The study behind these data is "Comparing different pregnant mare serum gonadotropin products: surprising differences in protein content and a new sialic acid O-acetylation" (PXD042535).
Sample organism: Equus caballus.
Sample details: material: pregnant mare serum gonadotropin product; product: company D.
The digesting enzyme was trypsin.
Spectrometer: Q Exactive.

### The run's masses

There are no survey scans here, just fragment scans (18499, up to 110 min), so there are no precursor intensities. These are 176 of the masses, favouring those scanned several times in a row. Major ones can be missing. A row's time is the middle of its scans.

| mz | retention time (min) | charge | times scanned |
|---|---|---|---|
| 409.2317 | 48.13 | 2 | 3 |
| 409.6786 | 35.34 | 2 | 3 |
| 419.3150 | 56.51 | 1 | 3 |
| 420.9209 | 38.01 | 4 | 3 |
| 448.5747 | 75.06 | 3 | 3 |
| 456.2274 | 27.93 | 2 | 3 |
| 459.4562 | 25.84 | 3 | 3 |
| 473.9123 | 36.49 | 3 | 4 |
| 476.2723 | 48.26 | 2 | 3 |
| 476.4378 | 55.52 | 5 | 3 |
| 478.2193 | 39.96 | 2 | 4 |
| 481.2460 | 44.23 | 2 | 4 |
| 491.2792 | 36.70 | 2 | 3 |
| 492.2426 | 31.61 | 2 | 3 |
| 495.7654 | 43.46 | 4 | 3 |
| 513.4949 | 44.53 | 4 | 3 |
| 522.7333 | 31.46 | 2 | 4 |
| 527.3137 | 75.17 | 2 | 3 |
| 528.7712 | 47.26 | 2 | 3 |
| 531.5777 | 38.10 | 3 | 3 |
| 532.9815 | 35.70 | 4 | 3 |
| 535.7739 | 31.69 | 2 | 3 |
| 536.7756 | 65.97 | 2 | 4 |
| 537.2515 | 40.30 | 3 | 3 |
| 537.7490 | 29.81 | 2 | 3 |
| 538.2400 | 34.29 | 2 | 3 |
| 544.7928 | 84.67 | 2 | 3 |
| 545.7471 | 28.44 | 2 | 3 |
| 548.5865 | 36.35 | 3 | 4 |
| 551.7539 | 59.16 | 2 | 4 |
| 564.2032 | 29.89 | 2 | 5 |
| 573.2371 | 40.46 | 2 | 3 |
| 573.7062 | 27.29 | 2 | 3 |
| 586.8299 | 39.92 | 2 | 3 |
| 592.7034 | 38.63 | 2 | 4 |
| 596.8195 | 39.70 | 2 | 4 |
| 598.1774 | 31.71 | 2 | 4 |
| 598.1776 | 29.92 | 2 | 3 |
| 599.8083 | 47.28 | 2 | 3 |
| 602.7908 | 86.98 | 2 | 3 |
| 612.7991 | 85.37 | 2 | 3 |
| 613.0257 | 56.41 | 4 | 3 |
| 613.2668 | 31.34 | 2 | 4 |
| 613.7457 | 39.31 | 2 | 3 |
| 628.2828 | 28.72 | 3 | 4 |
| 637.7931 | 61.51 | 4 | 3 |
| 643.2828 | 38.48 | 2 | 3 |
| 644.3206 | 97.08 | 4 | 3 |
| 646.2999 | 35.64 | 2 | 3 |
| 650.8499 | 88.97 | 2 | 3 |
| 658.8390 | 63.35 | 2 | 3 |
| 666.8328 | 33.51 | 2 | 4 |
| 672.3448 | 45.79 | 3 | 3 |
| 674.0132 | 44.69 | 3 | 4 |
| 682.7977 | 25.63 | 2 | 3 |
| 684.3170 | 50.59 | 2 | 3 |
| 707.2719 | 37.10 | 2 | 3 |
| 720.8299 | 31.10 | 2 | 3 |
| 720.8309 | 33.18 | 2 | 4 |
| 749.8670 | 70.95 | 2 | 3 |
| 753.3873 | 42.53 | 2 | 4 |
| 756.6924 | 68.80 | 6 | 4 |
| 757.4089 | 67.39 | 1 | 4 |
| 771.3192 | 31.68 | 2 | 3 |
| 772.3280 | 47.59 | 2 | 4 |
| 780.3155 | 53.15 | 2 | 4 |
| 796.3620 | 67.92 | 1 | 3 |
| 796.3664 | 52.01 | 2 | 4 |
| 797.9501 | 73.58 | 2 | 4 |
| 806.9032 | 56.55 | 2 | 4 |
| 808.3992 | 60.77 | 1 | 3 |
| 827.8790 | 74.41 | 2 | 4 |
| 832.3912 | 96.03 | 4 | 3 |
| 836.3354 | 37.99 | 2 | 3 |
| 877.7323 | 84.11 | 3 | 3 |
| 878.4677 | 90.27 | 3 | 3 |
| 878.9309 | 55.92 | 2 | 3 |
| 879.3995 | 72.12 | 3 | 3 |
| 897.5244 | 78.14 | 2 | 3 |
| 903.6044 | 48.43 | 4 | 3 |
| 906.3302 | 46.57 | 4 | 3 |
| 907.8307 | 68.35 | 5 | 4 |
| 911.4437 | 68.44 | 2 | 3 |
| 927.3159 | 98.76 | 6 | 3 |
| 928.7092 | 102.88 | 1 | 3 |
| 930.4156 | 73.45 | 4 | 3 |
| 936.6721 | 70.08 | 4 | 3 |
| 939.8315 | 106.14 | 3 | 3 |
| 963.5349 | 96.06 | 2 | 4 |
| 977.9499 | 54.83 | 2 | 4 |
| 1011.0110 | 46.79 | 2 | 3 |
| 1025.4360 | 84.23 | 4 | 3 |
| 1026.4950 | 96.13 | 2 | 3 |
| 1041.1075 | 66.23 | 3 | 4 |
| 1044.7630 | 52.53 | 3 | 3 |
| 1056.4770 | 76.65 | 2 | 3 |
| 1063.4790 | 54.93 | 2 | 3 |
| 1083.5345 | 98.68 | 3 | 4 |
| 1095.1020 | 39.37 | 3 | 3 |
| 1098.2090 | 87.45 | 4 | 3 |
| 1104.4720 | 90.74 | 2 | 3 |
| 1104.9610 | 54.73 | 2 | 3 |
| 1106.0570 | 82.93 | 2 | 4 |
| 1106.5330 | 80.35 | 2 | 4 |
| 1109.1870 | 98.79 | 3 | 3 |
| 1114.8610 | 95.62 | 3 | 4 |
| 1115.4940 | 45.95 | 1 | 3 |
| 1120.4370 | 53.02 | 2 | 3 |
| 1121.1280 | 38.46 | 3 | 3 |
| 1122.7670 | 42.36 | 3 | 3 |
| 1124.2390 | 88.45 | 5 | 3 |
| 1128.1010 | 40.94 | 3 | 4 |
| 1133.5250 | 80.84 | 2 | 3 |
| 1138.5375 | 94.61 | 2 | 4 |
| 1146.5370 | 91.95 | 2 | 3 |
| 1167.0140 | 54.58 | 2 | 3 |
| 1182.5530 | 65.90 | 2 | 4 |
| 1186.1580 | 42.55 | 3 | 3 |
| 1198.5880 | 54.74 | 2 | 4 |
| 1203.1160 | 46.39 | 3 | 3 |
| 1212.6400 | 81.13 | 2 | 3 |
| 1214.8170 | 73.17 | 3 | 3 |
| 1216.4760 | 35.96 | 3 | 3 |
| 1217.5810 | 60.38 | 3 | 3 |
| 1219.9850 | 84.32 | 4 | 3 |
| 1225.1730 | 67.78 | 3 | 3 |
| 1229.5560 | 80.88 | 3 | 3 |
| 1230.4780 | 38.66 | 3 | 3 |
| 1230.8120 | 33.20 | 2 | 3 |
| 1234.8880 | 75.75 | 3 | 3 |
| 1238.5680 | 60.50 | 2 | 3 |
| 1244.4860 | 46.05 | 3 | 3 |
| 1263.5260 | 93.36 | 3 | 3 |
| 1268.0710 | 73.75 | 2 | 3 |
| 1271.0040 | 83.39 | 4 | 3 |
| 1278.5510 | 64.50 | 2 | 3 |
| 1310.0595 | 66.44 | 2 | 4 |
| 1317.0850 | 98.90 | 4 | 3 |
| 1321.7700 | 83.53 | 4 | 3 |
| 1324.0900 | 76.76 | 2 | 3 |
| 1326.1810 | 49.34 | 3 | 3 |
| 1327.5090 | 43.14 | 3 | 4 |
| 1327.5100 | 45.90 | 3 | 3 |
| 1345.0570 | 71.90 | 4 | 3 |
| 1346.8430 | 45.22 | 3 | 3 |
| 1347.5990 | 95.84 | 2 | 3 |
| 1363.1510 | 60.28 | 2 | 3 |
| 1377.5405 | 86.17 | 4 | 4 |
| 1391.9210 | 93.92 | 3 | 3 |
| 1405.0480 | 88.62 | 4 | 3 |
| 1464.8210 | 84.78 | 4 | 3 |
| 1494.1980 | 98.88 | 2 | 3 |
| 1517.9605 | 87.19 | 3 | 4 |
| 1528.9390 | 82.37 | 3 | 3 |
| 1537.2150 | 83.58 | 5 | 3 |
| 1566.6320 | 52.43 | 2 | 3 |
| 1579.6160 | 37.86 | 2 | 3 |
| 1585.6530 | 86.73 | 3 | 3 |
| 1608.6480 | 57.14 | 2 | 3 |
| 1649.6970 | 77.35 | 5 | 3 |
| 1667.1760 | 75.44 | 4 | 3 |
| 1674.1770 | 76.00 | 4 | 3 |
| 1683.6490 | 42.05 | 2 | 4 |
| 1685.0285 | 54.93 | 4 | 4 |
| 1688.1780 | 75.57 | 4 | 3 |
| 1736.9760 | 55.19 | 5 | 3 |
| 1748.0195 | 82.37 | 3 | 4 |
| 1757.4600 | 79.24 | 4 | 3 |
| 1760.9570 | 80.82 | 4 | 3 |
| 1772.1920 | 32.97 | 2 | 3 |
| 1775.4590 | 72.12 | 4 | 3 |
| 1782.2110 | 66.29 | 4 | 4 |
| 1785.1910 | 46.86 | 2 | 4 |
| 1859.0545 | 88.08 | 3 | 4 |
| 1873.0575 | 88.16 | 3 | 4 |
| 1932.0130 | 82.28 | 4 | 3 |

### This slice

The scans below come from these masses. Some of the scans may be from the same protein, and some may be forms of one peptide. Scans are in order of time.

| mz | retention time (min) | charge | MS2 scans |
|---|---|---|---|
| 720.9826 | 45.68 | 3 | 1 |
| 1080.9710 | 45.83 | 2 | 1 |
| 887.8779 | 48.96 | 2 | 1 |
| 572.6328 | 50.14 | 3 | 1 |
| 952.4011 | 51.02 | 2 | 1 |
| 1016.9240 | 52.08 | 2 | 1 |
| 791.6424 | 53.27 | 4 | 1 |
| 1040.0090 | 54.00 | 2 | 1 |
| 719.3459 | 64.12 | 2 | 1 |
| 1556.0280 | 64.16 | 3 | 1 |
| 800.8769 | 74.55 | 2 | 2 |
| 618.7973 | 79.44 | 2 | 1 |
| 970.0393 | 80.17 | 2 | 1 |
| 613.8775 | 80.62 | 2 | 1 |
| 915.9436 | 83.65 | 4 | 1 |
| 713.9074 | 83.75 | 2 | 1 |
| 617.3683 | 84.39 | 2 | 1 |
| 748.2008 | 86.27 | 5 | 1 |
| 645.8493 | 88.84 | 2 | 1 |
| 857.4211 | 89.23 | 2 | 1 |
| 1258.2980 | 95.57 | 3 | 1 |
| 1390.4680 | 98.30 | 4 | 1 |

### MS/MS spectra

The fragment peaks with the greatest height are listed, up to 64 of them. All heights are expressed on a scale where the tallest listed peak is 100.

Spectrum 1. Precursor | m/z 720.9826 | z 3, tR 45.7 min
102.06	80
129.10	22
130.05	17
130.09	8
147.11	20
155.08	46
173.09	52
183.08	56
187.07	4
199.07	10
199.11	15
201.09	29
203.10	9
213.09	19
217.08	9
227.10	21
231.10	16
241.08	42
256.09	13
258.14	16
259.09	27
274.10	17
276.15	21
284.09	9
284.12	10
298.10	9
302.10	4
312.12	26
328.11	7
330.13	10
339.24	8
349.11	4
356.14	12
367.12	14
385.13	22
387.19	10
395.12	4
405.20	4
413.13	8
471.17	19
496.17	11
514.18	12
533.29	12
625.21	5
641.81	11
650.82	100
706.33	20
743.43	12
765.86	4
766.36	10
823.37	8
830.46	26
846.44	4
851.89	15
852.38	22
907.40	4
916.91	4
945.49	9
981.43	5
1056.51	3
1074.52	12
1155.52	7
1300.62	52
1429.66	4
Labelled peaks: 147.11: y1, 276.15: y2, 405.20: y3, 203.10: y3 2+, 533.29: y4, 743.43: y6, 830.46: y7, 945.49: y8, 1074.52: y9, 1300.62: y11, 650.82: y11 2+, 1429.66: y12, 765.86: y13 2+, 823.37: y14 2+, 851.89: y15 2+, 201.09: b2, 330.13: b3, 129.10: y1-H2O, 130.09: y1-NH3, 258.14: y2-H2O, 387.19: y3-H2O, 1056.51: y9-H2O, 641.81: y11-H2O 2+, 706.33: y12-H2O 2+, 907.40: y16-H2O 2+, 183.08: b2-H2O, 312.12: b3-H2O, 102.06: a1, 173.09: a2, 187.07: int(EG), 199.07: int(DT-H2O), 199.11: int(EP-CO), 213.09: int(TE-H2O), 217.08: int(DT), 227.10: int(EP), 231.10: int(TE), 241.08: int(EE-H2O), 256.09: int(GDT-H2O), 259.09: int(EE), 274.10: int(GDT), 284.09: int(EGD-H2O), 302.10: int(EGD), 339.24: int(PLK), 356.14: int(EPE), 471.17: int(PEED), 852.38: y15 2+ isotope
Best match: EAEEGDTEPEEDSPLKEEK
Est. probability: 0.99
Other candidates: none

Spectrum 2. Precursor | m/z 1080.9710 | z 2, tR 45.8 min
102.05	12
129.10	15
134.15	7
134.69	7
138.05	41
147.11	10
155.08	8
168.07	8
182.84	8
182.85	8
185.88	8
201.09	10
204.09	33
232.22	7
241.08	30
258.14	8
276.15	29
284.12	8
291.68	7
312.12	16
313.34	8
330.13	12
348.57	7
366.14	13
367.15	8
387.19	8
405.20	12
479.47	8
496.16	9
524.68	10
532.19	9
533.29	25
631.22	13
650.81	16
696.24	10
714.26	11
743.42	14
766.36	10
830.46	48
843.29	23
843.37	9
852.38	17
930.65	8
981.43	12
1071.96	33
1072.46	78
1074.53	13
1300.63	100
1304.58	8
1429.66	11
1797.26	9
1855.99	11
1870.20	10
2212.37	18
Same neutral mass as scan 1, at another charge and at about the same time. Shared peaks include scan 1's y3, y4, y6, y7, y9, y11, y11 2+ and y12.
Labelled peaks: 147.11: y1, 276.15: y2, 405.20: y3, 533.29: y4, 743.42: y6, 830.46: y7, 1074.53: y9, 1300.63: y11, 650.81: y11 2+, 1429.66: y12, 201.09: b2, 330.13: b3, 631.22: b6, 129.10: y1-H2O, 258.14: y2-H2O, 387.19: y3-H2O, 843.37: y15-NH3 2+, 312.12: b3-H2O, 714.26: b7-H2O, 843.29: b8-H2O, 102.05: a1, 1071.96: p-H2O 2+, 1072.46: p-NH3 2+
Best match: EAEEGDTEPEEDSPLKEEK
Est. probability: 0.99
Other candidates: none

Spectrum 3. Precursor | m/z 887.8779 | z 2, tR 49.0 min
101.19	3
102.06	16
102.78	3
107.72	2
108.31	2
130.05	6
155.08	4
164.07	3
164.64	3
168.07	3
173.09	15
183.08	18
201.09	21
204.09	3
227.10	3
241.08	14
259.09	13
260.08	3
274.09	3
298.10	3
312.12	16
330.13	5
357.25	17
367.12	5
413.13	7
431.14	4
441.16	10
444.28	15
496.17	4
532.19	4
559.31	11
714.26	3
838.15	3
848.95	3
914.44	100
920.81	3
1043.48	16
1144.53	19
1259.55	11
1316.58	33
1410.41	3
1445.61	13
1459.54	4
Relative to scan 1, the neutral mass is about 386.18 Da lighter. Recurring here: scan 1's b2 and b3. Shifted by that mass: scan 1's y6 to 357.25 (y3 here), y7 to 444.28 (y4 here), y8 to 559.31 (y5 here), y11 to 914.44 (y8 here), y12 to 1043.48 (y9 here).
Labelled peaks: 357.25: y3, 444.28: y4, 559.31: y5, 914.44: y8, 1043.48: y9, 1144.53: y10, 1259.55: y11, 1316.58: y12, 1445.61: y13, 201.09: b2, 330.13: b3, 183.08: b2-H2O, 312.12: b3-H2O, 441.16: b4-H2O, 714.26: b7-H2O, 102.06: a1, 173.09: a2, 227.10: int(EP), 241.08: int(EE-H2O), 259.09: int(EE), 431.14: int(EEGD)
Best match: EAEEGDTEPEEDSPLK
Est. probability: 0.99
Other candidates: none

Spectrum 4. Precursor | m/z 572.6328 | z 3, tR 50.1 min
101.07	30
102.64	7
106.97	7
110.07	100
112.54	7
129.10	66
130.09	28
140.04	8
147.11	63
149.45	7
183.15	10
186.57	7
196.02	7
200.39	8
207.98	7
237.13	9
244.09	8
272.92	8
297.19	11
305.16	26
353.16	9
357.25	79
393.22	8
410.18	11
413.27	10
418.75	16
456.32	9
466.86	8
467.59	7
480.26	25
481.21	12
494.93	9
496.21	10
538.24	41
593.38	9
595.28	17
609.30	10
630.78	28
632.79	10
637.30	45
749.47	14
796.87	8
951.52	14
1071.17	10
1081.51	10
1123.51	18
Labelled peaks: 147.11: y1, 357.25: y3, 456.32: y4, 593.38: y5, 297.19: y5 2+, 749.47: y7, 418.75: y8 2+, 951.52: y9, 353.16: b4, 410.18: b5, 481.21: b6, 538.24: b7, 637.30: b8, 1123.51: b13, 630.78: b14 2+, 129.10: y1-H2O, 130.09: y1-NH3, 237.13: int(VH), 244.09: int(QD), 393.22: int(GVHV), 101.07: imm. Q, 110.07: imm. H
Best match: SGAHGAGVQDSGVHVPLK
Est. probability: 0.99
Other candidates: none

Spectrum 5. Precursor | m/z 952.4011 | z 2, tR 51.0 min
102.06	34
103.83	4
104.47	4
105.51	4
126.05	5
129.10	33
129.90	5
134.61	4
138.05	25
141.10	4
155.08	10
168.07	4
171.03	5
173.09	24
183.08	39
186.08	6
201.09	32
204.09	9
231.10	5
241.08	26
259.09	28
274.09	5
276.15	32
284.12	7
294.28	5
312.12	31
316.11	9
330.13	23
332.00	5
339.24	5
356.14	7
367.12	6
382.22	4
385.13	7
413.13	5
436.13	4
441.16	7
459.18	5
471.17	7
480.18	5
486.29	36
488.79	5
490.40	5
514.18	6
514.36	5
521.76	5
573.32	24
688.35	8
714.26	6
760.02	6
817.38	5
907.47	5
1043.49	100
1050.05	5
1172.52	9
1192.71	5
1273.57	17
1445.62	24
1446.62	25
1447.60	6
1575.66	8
Relative to scan 3, the neutral mass is about 129.05 Da heavier. Recurring here: that scan's b2 and b3. Shifted by that mass: that scan's y3 to 486.29 (y4 here), y4 to 573.32 (y5 here), y5 to 688.35 (y6 here), y8 to 1043.49 (y9 here), y9 to 1172.52 (y10 here).
Labelled peaks: 276.15: y2, 486.29: y4, 573.32: y5, 688.35: y6, 817.38: y7, 1043.49: y9, 1172.52: y10, 1273.57: y11, 1445.62: y13, 201.09: b2, 330.13: b3, 459.18: b4, 183.08: b2-H2O, 312.12: b3-H2O, 441.16: b4-H2O, 714.26: b7-H2O, 102.06: a1, 173.09: a2, 231.10: int(TE), 241.08: int(EE-H2O), 259.09: int(EE), 316.11: int(EEG), 339.24: int(PLK), 356.14: int(EPE), 471.17: int(PEED), 1446.62: y13 isotope
Best match: EAEEGDTEPEEDSPLKE
Est. probability: 0.99
Other candidates: none

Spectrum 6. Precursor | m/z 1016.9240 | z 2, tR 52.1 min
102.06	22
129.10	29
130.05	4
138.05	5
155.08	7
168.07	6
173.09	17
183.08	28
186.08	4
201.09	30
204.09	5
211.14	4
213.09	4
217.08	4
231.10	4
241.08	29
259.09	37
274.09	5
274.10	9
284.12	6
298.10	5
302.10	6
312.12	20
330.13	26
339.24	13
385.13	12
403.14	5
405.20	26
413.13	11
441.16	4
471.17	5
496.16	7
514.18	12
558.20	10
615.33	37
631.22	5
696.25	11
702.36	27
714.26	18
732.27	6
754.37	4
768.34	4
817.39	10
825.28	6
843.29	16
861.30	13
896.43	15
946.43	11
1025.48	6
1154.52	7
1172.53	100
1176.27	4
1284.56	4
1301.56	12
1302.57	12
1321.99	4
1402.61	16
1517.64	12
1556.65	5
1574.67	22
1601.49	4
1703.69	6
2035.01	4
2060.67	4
Relative to scan 1, this peptide measures about 128.09 Da lighter. Recurring here: that scan's b2 and b3. Shifted by that mass: scan 1's y4 to 405.20 (y3 here), y6 to 615.33 (y5 here), y7 to 702.36 (y6 here), y8 to 817.39 (y7 here), y9 to 946.43 (y8 here).
Labelled peaks: 405.20: y3, 615.33: y5, 702.36: y6, 817.39: y7, 946.43: y8, 1172.53: y10, 1301.56: y11, 1402.61: y12, 1517.64: y13, 1574.67: y14, 1703.69: y15, 201.09: b2, 330.13: b3, 631.22: b6, 732.27: b7, 861.30: b8, 130.05: y1-H2O, 259.09: y2-H2O, 1154.52: y10-H2O, 1284.56: y11-NH3, 1556.65: y14-H2O, 183.08: b2-H2O, 312.12: b3-H2O, 441.16: b4-H2O, 714.26: b7-H2O, 843.29: b8-H2O, 102.06: a1, 173.09: a2, 211.14: int(PL), 213.09: int(TE-H2O), 217.08: int(DT), 231.10: int(TE), 274.10: int(GDT), 302.10: int(EGD), 339.24: int(PLK), 403.14: int(EGDT), 471.17: int(PEED), 558.20: int(PEEDS), 1302.57: y11 isotope
Best match: EAEEGDTEPEEDSPLKEE
Est. probability: 0.99
Other candidates: none

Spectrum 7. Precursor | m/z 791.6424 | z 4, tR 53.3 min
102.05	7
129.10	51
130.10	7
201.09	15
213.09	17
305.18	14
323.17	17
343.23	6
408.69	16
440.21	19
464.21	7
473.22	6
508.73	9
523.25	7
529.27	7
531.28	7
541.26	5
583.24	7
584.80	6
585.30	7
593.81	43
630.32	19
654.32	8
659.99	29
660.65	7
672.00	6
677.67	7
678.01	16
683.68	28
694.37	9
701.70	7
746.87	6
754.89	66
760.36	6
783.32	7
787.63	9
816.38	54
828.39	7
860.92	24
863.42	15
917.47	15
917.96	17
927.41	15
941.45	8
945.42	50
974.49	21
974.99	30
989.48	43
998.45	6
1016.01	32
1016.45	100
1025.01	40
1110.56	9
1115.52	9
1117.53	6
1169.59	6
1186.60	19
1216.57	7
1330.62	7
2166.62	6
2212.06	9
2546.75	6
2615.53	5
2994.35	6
Labelled peaks: 305.18: y3, 529.27: y5, 630.32: y6, 816.38: y8, 408.69: y8 2+, 945.42: y9, 473.22: y9 2+, 1016.45: y10, 508.73: y10 2+, 1115.52: y11, 1216.57: y12, 1330.62: y13, 828.39: y16 2+, 989.48: y19 2+, 659.99: y19 3+, 343.23: b3, 1186.60: b12, 593.81: b12 2+, 754.89: b15 2+, 860.92: b17 2+, 917.47: b18 2+, 974.49: b19 2+, 1025.01: b20 2+, 683.68: b20 3+, 129.10: y1-H2O, 927.41: y9-H2O, 464.21: y9-H2O 2+, 998.45: y10-H2O, 584.80: b12-H2O 2+, 585.30: b12-NH3 2+, 1016.01: b20-H2O 2+, 201.09: int(AE), 213.09: int(PD), 323.17: int(PPQ), 440.21: int(PDLN), 541.26: int(PDLNT), 102.05: imm. E, 974.99: b19 2+ isotope
Best match: KLTSGPSSGNKEPPQPDLNTVAEGETSHASK
Est. probability: 0.90
Other candidates: none

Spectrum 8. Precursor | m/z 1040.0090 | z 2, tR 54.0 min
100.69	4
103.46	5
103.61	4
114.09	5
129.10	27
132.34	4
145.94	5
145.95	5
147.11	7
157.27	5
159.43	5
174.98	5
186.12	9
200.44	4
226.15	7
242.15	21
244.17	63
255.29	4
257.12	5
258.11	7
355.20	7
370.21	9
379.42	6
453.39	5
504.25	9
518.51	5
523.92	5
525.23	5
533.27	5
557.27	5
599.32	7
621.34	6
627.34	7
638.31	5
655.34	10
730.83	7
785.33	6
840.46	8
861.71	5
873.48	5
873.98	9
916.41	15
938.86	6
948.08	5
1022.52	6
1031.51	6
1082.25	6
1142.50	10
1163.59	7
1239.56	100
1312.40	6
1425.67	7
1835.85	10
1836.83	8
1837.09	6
Labelled peaks: 147.11: y1, 244.17: y2, 504.25: y4, 916.41: y8, 1142.50: y10, 1239.56: y11, 242.15: b2, 370.21: b3, 655.34: b6, 840.46: b8, 1163.59: b11, 1835.85: b17, 129.10: y1-H2O, 226.15: y2-H2O, 355.20: y3-H2O, 638.31: b6-NH3, 627.34: a6, 186.12: int(GK), 257.12: int(QQ), 258.11: int(QE)
Best match: LQQEGVGKPPEPAEDMEPK
Est. probability: 0.99
Other candidates: none

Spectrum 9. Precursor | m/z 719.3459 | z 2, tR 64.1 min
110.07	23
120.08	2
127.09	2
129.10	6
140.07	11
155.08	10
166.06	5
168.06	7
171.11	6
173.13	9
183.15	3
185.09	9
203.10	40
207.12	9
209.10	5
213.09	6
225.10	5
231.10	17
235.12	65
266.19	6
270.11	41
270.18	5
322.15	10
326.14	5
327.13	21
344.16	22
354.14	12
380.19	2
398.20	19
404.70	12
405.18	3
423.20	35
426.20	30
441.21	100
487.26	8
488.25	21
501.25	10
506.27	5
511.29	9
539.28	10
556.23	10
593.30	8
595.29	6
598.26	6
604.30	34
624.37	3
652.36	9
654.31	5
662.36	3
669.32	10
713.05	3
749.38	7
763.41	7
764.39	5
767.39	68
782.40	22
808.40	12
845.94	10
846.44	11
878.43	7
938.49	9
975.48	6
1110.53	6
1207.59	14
Labelled peaks: 344.16: y3, 441.21: y4, 556.23: y5, 669.32: y6, 782.40: y7, 938.49: y9, 1110.53: y11, 1207.59: y12, 604.30: y12 2+, 231.10: b2, 326.14: y3-H2O, 423.20: y4-H2O, 764.39: y7-H2O, 595.29: y12-H2O 2+, 213.09: b2-H2O, 203.10: a2, 270.11: int(PGD), 270.18: int(GVL), 322.15: int(PHS), 327.13: int(PGDG), 426.20: int(PGDGV), 539.28: int(PGDGVL), 110.07: imm. H
Best match: TEPGDGVLLDPHST
Est. probability: 0.99
Other candidates: none

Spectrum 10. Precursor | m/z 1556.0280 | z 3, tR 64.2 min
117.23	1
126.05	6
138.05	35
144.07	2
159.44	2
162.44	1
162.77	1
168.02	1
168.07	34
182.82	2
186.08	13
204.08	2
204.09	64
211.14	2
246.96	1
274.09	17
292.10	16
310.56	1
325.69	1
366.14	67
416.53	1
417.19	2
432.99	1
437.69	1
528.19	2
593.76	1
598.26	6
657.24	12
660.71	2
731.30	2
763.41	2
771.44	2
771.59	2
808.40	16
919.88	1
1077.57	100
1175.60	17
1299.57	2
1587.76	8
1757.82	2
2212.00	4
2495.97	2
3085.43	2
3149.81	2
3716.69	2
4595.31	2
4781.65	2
Labelled peaks: none made
Best match: no peptide assigned

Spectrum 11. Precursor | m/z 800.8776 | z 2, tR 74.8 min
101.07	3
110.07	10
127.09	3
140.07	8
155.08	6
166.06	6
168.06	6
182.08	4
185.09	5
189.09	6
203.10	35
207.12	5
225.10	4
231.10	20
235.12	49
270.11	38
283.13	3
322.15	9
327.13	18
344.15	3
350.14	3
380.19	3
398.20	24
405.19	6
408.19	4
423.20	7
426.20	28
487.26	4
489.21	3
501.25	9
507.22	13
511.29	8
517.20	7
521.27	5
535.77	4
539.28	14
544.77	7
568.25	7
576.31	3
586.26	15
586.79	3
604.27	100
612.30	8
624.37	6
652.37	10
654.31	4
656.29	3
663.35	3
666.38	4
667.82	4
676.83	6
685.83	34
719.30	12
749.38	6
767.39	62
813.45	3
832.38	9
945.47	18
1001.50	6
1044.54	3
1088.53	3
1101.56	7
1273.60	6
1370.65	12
Compared with scan 9, this peptide measures about 163.06 Da heavier. The peaks in common include that scan's b2. Moved by the same mass: scan 9's y3 to 507.22 (y4 here), y4 to 604.27 (y5 here), y5 to 719.30 (y6 here), y6 to 832.38 (y7 here), y7 to 945.47 (y8 here).
Labelled peaks: 182.08: y1, 283.13: y2, 507.22: y4, 604.27: y5, 719.30: y6, 832.38: y7, 945.47: y8, 1044.54: y9, 1101.56: y10, 1273.60: y12, 1370.65: y13, 685.83: y13 2+, 231.10: b2, 656.29: b7, 489.21: y4-H2O, 586.26: y5-H2O, 676.83: y13-H2O 2+, 203.10: a2, 127.09: int(PG-CO), 155.08: int(PG), 189.09: int(ST), 207.12: int(PH-CO), 225.10: int(HS), 235.12: int(PH), 270.11: int(PGD), 322.15: int(PHS), 327.13: int(PGDG), 350.14: int(DPH), 423.20: int(PHST), 426.20: int(PGDGV), 539.28: int(PGDGVL), 110.07: imm. H
Best match: TEPGDGVLLDPHSTY
Est. probability: 0.99
Other candidates: none

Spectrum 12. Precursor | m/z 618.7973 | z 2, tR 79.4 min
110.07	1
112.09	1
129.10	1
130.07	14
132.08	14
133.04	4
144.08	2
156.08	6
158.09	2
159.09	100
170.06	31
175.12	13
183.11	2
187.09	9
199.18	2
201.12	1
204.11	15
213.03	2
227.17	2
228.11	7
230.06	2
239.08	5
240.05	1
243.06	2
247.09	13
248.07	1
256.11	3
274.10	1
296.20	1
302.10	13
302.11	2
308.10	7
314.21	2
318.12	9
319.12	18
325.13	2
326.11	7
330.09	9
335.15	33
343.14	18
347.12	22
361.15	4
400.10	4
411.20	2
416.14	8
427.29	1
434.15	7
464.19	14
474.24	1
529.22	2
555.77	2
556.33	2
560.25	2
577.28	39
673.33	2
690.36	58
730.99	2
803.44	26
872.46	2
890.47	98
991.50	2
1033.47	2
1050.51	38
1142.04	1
Labelled peaks: 175.12: y1, 335.15: y2, 464.19: y3, 577.28: y4, 690.36: y5, 803.44: y6, 890.47: y7, 1050.51: y8, 347.12: b2, 434.15: b3, 158.09: y1-NH3, 318.12: y2-NH3, 560.25: y4-NH3, 673.33: y5-NH3, 872.46: y7-H2O, 1033.47: y8-NH3, 416.14: b3-H2O, 529.22: b4-H2O, 319.12: a2, 183.11: int(SI-H2O), 199.18: int(II-CO), 201.12: int(SI), 227.17: int(II), 230.06: int(C(cam)S-H2O), 248.07: int(C(cam)S), 296.20: int(SII-H2O), 314.21: int(SII), 343.14: int(C(cam)SI-H2O), 361.15: int(C(cam)SI), 427.29: int(SIIL), 474.24: int(C(cam)SII), 112.09: imm. R-NH3, 133.04: imm. C(cam), 159.09: imm. W
Best match: WC(cam)SIILEC(cam)R
Est. probability: 0.99
Other candidates: none

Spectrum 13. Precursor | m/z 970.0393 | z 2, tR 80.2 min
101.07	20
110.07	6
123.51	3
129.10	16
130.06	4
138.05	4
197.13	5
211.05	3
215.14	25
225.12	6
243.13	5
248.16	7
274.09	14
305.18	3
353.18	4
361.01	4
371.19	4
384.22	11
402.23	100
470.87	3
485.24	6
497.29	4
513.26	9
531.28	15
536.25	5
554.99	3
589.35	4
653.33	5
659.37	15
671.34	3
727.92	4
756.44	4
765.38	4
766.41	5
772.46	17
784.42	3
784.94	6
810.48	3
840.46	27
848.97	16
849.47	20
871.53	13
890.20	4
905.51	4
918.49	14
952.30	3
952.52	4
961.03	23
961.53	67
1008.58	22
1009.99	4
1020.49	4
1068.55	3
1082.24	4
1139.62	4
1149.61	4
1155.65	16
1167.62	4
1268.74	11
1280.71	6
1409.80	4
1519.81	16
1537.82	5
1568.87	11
Labelled peaks: 248.16: y2, 305.18: y3, 402.23: y4, 531.28: y5, 659.37: y6, 772.46: y7, 871.53: y8, 1008.58: y9, 1155.65: y10, 1268.74: y11, 727.92: y13 2+, 756.44: y14 2+, 1568.87: y15, 784.94: y15 2+, 848.97: y16 2+, 905.51: y17 2+, 243.13: b2, 371.19: b3, 485.24: b5, 671.34: b7, 784.42: b8, 1068.55: b10, 1167.62: b11, 1537.82: b14, 129.10: y1-H2O, 384.22: y4-H2O, 513.26: y5-H2O, 840.46: y16-NH3 2+, 225.12: b2-H2O, 353.18: b3-H2O, 653.33: b7-H2O, 766.41: b8-H2O, 1149.61: b11-H2O, 1519.81: b14-H2O, 215.14: a2, 1139.62: a11, 961.03: p-H2O 2+, 961.53: p-NH3 2+, 497.29: int(VLFH), 101.07: imm. Q, 110.07: imm. H, 849.47: y16 2+ isotope
Best match: EIQGGSVLFHVIKEPGTK
Est. probability: 0.99
Other candidates: none

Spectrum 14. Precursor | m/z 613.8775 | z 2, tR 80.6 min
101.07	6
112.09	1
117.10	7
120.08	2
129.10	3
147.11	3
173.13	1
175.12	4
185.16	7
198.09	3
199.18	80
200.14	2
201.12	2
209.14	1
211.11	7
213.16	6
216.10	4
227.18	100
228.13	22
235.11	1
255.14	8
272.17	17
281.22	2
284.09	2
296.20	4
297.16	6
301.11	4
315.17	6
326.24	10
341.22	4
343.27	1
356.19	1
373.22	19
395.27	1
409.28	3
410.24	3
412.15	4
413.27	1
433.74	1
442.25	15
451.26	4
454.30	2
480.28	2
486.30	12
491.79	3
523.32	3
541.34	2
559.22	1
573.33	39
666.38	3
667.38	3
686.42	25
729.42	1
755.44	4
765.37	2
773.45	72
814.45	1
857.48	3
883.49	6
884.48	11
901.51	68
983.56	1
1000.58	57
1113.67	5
Labelled peaks: 175.12: y1, 272.17: y2, 373.22: y3, 486.30: y4, 573.33: y5, 686.42: y6, 773.45: y7, 901.51: y8, 451.26: y8 2+, 1000.58: y9, 1113.67: y10, 227.18: b2, 326.24: b3, 454.30: b4, 541.34: b5, 255.14: y2-NH3, 356.19: y3-NH3, 755.44: y7-H2O, 883.49: y8-H2O, 884.48: y8-NH3, 442.25: y8-H2O 2+, 983.56: y9-NH3, 491.79: y9-H2O 2+, 523.32: b5-H2O, 199.18: a2, 173.13: int(SL-CO), 185.16: int(LV-CO), 198.09: int(QS-H2O), 200.14: int(VQ-CO), 201.12: int(SL), 213.16: int(LV), 216.10: int(QS), 228.13: int(VQ), 297.16: int(VQS-H2O), 315.17: int(VQS), 341.22: int(LVQ), 101.07: imm. Q, 112.09: imm. R-NH3
Best match: ILVQSLSITPR
Est. probability: 0.99
Other candidates: none

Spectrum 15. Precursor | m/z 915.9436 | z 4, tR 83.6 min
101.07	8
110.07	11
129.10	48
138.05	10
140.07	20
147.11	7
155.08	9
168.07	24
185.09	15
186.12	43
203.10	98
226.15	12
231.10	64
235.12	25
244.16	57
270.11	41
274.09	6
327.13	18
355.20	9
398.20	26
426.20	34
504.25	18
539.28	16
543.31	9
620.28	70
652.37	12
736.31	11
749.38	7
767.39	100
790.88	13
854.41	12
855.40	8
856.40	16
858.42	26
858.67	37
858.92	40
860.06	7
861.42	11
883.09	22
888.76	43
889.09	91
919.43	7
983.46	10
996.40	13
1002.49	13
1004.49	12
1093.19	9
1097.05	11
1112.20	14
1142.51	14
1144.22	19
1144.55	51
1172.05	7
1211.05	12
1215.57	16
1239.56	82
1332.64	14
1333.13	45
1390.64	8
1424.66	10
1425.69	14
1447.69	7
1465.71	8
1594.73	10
Against scan 8, this peptide measures about 1581.74 Da heavier. The peaks in common include scan 8's y1, y2, y4, y10 and y11.
Labelled peaks: 147.11: y1, 244.16: y2, 504.25: y4, 1142.51: y10, 1239.56: y11, 620.28: y11 2+, 1424.66: y13, 790.88: y15 2+, 855.40: y16 2+, 919.43: y17 2+, 983.46: y18 2+, 1172.05: y21 2+, 1215.57: y22 2+, 856.40: y23 3+, 1332.64: y24 2+, 888.76: y24 3+, 1002.49: y27 3+, 1144.22: y32 3+, 858.42: y32 4+, 231.10: b2, 129.10: y1-H2O, 226.15: y2-H2O, 355.20: y3-H2O, 203.10: a2, 270.11: int(PGD), 327.13: int(PGDG), 426.20: int(PGDGV), 539.28: int(PGDGVL), 101.07: imm. Q, 110.07: imm. H, 858.67: y32 4+ isotope, 858.92: y32 4+ 2nd isotope, 889.09: y24 3+ isotope, 1144.55: y32 3+ isotope
Best match: TEPGDGVLLDPHSTYLQQEGVGKPPEPAEDMEPK
Est. probability: 0.90
Other candidates: none

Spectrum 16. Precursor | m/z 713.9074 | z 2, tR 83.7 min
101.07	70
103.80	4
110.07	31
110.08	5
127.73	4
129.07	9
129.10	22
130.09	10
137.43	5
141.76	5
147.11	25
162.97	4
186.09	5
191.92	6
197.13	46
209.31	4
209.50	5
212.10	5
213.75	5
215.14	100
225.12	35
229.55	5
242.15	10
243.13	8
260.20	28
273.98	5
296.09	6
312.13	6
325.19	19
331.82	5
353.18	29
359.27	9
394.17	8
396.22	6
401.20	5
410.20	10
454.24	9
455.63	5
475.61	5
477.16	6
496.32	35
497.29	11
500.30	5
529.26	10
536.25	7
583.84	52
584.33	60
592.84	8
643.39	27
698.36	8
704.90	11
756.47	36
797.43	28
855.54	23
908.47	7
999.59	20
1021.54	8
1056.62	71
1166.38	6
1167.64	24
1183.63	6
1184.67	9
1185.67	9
Against scan 13, the neutral mass is about 512.26 Da lighter. Shared peaks include that scan's b2. Shifted by that mass: scan 13's y6 to 147.11 (y1 here), y7 to 260.20 (y2 here), y8 to 359.27 (y3 here), y9 to 496.32 (y4 here), y10 to 643.39 (y5 here).
Labelled peaks: 147.11: y1, 260.20: y2, 359.27: y3, 496.32: y4, 643.39: y5, 756.47: y6, 855.54: y7, 999.59: y9, 500.30: y9 2+, 1056.62: y10, 1184.67: y11, 592.84: y11 2+, 243.13: b2, 129.10: y1-H2O, 130.09: y1-NH3, 1167.64: y11-NH3, 583.84: y11-H2O 2+, 584.33: y11-NH3 2+, 225.12: b2-H2O, 353.18: b3-H2O, 410.20: b4-H2O, 215.14: a2, 704.90: p-H2O 2+, 186.09: int(QG), 242.15: int(IQ), 497.29: int(VLFH), 101.07: imm. Q, 110.07: imm. H, 1185.67: y11 isotope
Best match: EIQGGSVLFHVIK
Est. probability: 0.99
Other candidates: none

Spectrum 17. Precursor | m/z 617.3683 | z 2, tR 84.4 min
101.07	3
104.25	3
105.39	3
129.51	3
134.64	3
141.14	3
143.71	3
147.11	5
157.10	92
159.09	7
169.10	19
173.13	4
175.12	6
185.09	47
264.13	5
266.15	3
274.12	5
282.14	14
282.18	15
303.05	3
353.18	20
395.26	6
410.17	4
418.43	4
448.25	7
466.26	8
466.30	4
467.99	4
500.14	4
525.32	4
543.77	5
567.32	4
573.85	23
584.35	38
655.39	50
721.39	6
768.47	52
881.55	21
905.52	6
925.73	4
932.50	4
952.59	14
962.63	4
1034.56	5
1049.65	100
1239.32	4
Labelled peaks: 175.12: y1, 584.35: y5, 655.39: y6, 768.47: y7, 881.55: y8, 952.59: y9, 1049.65: y10, 525.32: y10 2+, 573.85: y11 2+, 185.09: b2, 282.14: b3, 353.18: b4, 466.26: b5, 567.32: y5-NH3, 264.13: b3-H2O, 448.25: b5-H2O, 157.10: a2, 169.10: int(PA), 266.15: int(PPA), 282.18: int(PAL), 395.26: int(PALL), 466.30: int(PALLA), 101.07: imm. Q
Best match: SPPALLAPLAQR
Est. probability: 0.99
Other candidates: none

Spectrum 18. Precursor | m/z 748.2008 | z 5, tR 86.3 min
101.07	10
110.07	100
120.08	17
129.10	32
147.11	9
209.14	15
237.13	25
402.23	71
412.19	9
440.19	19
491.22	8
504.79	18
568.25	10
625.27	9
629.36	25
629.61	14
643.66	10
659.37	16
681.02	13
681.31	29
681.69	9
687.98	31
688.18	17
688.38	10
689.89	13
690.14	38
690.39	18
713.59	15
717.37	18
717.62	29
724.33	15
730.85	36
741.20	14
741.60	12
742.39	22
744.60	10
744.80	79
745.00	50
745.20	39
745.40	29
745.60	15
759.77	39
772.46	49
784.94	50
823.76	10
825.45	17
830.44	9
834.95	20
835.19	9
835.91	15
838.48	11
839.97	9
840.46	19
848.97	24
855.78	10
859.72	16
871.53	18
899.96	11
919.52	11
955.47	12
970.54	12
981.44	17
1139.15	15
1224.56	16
Labelled peaks: none made
Best match: none found

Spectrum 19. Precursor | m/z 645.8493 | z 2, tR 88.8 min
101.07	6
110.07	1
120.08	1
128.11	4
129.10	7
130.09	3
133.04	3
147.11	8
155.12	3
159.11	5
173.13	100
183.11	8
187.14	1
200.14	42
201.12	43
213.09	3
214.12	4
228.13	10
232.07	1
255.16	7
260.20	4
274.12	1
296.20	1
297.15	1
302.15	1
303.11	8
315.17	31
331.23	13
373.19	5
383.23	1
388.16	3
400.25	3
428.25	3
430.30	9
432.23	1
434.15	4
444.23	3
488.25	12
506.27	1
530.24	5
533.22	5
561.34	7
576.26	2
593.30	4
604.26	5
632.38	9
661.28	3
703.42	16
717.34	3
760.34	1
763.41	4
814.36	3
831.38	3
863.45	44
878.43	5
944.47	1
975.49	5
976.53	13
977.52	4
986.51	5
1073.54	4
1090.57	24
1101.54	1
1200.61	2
Labelled peaks: 147.11: y1, 260.20: y2, 331.23: y3, 430.30: y4, 561.34: y5, 632.38: y6, 703.42: y7, 863.45: y8, 432.23: y8 2+, 976.53: y9, 1090.57: y10, 201.12: b2, 315.17: b3, 428.25: b4, 129.10: y1-H2O, 130.09: y1-NH3, 1073.54: y10-NH3, 183.11: b2-H2O, 297.15: b3-H2O, 173.13: a2, 400.25: a4, 200.14: int(NI-CO), 214.12: int(VN), 228.13: int(NI), 232.07: int(C(cam)A), 274.12: int(IC(cam)), 302.15: int(AMV), 303.11: int(C(cam)AA), 373.19: int(AAMV), 388.16: int(NIC(cam)), 434.15: int(C(cam)AAM), 133.04: imm. C(cam)
Best match: TVNIC(cam)AAMVALK
Est. probability: 0.99
Other candidates: none

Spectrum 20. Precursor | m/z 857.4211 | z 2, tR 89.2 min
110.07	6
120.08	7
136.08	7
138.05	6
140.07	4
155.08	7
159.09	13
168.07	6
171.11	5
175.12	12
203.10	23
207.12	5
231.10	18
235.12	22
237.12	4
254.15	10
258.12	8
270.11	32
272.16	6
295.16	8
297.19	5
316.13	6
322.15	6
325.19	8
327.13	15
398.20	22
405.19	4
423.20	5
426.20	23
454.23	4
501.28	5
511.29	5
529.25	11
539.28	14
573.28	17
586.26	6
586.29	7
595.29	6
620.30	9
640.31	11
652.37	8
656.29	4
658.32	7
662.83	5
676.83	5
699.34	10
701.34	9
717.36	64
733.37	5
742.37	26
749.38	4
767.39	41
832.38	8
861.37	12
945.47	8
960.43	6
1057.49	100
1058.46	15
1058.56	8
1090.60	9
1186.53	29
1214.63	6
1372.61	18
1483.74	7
Against scan 11, this peptide measures about 113.09 Da heavier. Shared peaks include that scan's b2 and b7. Shifted by that mass: that scan's y1 to 295.16 (y2 here), y4 to 620.30 (y5 here), y5 to 717.36 (y6 here), y6 to 832.38 (y7 here), y7 to 945.47 (y8 here).
Labelled peaks: 295.16: y2, 620.30: y5, 717.36: y6, 832.38: y7, 945.47: y8, 1058.56: y9, 1214.63: y11, 1483.74: y14, 742.37: y14 2+, 231.10: b2, 656.29: b7, 699.34: y6-H2O, 733.37: y14-H2O 2+, 701.34: b14-H2O 2+, 203.10: a2, 270.11: int(PGD), 322.15: int(PHS), 327.13: int(PGDG), 423.20: int(PHST), 426.20: int(PGDGV), 539.28: int(PGDGVL), 586.26: int(PHSTY), 110.07: imm. H, 136.08: imm. Y
Best match: TEPGDGVLLDPHSTYL
Est. probability: 0.99
Other candidates: none

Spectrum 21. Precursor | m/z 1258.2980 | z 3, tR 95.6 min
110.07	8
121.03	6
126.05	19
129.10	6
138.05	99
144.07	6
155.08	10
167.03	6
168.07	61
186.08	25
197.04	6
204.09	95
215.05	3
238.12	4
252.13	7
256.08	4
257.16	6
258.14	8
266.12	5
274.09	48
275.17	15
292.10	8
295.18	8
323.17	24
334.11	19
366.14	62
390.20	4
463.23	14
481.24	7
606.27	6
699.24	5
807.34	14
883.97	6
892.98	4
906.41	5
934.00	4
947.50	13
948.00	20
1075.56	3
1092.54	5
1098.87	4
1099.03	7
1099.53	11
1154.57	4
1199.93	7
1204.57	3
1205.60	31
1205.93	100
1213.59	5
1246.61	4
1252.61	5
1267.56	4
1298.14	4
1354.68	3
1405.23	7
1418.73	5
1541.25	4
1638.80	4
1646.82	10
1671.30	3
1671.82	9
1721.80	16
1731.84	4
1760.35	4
Labelled peaks: 275.17: y2, 390.20: y3, 606.27: y5, 807.34: y7, 906.41: y8, 1721.80: y16, 1099.03: y20 2+, 1541.25: y28 2+, 1646.82: y30 2+, 1205.60: y34 3+, 481.24: b6, 129.10: y1-H2O, 257.16: y2-H2O, 258.14: y2-NH3, 238.12: b3-H2O, 463.23: b6-H2O, 1252.61: p-NH3 3+, 110.07: imm. H, 1099.53: y20 2+ isotope, 1205.93: y34 3+ isotope
Best match: GTPGPAPNSWTLAVNLPLHQPSASLTC(cam)VVSNSEDQK
Est. probability: 0.90
Other candidates: none

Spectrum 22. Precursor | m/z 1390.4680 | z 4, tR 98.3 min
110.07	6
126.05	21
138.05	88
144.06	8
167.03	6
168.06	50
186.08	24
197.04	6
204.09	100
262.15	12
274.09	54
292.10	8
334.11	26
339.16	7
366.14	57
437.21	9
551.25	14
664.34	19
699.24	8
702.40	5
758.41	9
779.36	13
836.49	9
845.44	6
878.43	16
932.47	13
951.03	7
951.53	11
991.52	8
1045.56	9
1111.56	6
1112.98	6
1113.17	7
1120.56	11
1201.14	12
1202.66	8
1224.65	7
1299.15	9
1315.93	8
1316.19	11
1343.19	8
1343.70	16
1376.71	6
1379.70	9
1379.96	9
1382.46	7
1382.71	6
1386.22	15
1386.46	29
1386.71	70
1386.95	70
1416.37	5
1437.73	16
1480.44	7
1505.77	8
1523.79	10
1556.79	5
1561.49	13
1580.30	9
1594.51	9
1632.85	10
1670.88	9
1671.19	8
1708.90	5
Labelled peaks: none made
Best match: unidentified

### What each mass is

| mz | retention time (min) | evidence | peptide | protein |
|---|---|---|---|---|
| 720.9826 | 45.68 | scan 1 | EAEEGDTEPEEDSPLKEEK | TGOLN2 |
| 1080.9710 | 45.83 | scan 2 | EAEEGDTEPEEDSPLKEEK | TGOLN2 |
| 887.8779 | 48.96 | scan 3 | EAEEGDTEPEEDSPLK | TGOLN2 |
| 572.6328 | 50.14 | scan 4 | SGAHGAGVQDSGVHVPLK | Ig-like domain-containing protein (A0A3Q2HXE2) |
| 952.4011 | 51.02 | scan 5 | EAEEGDTEPEEDSPLKE | TGOLN2 |
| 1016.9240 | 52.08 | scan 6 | EAEEGDTEPEEDSPLKEE | TGOLN2 |
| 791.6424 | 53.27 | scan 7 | KLTSGPSSGNKEPPQPDLNTVAEGETSHASK | TGOLN2 |
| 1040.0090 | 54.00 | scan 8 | LQQEGVGKPPEPAEDMEPK | TGOLN2 |
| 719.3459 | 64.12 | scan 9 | TEPGDGVLLDPHST | TGOLN2 |
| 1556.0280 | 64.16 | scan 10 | unassigned | - |
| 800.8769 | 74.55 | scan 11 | TEPGDGVLLDPHSTY | TGOLN2 |
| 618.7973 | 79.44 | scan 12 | WC(cam)SIILEC(cam)R | Ig-like domain-containing protein (A0A3Q2HXE2) |
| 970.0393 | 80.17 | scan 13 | EIQGGSVLFHVIKEPGTK | Ig-like domain-containing protein (A0A3Q2HXE2) |
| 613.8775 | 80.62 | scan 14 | ILVQSLSITPR | Ig-like domain-containing protein (A0A3Q2HXE2) |
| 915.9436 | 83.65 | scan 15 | TEPGDGVLLDPHSTYLQQEGVGKPPEPAEDMEPK | TGOLN2 |
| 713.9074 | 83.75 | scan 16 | EIQGGSVLFHVIK | Ig-like domain-containing protein (A0A3Q2HXE2) |
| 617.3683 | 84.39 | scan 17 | SPPALLAPLAQR | ADGRG2 |
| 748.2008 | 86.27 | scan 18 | unassigned | - |
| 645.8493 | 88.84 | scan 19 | TVNIC(cam)AAMVALK | ADGRG2 |
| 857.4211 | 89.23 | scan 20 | TEPGDGVLLDPHSTYL | TGOLN2 |
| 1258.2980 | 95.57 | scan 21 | GTPGPAPNSWTLAVNLPLHQPSASLTC(cam)VVSNSEDQK | Ig-like domain-containing protein (A0A3Q2HXE2) |
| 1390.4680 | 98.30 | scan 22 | unassigned | - |

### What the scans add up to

- Scans 1, 2, 3, 5, 6, 7, 8, 9, 11, 15 and 20: 10 peptides of Trans-golgi network protein 2 (TGOLN2, A0A3Q2KP35). These scans cover residues 231-314 of its 436 residues.
- Scans 4, 12, 13, 14, 16 and 21: 6 peptides of Ig-like domain-containing protein (A0A3Q2HXE2). These scans cover residues 28-63, 154-173 and 198-233 of its 337 residues.
- Scans 17 and 19: 2 peptides of Adhesion G-protein coupled receptor G2 (ADGRG2, A0A5F5PG86). These scans cover residues 197-208 and 415-426 of its 1021 residues.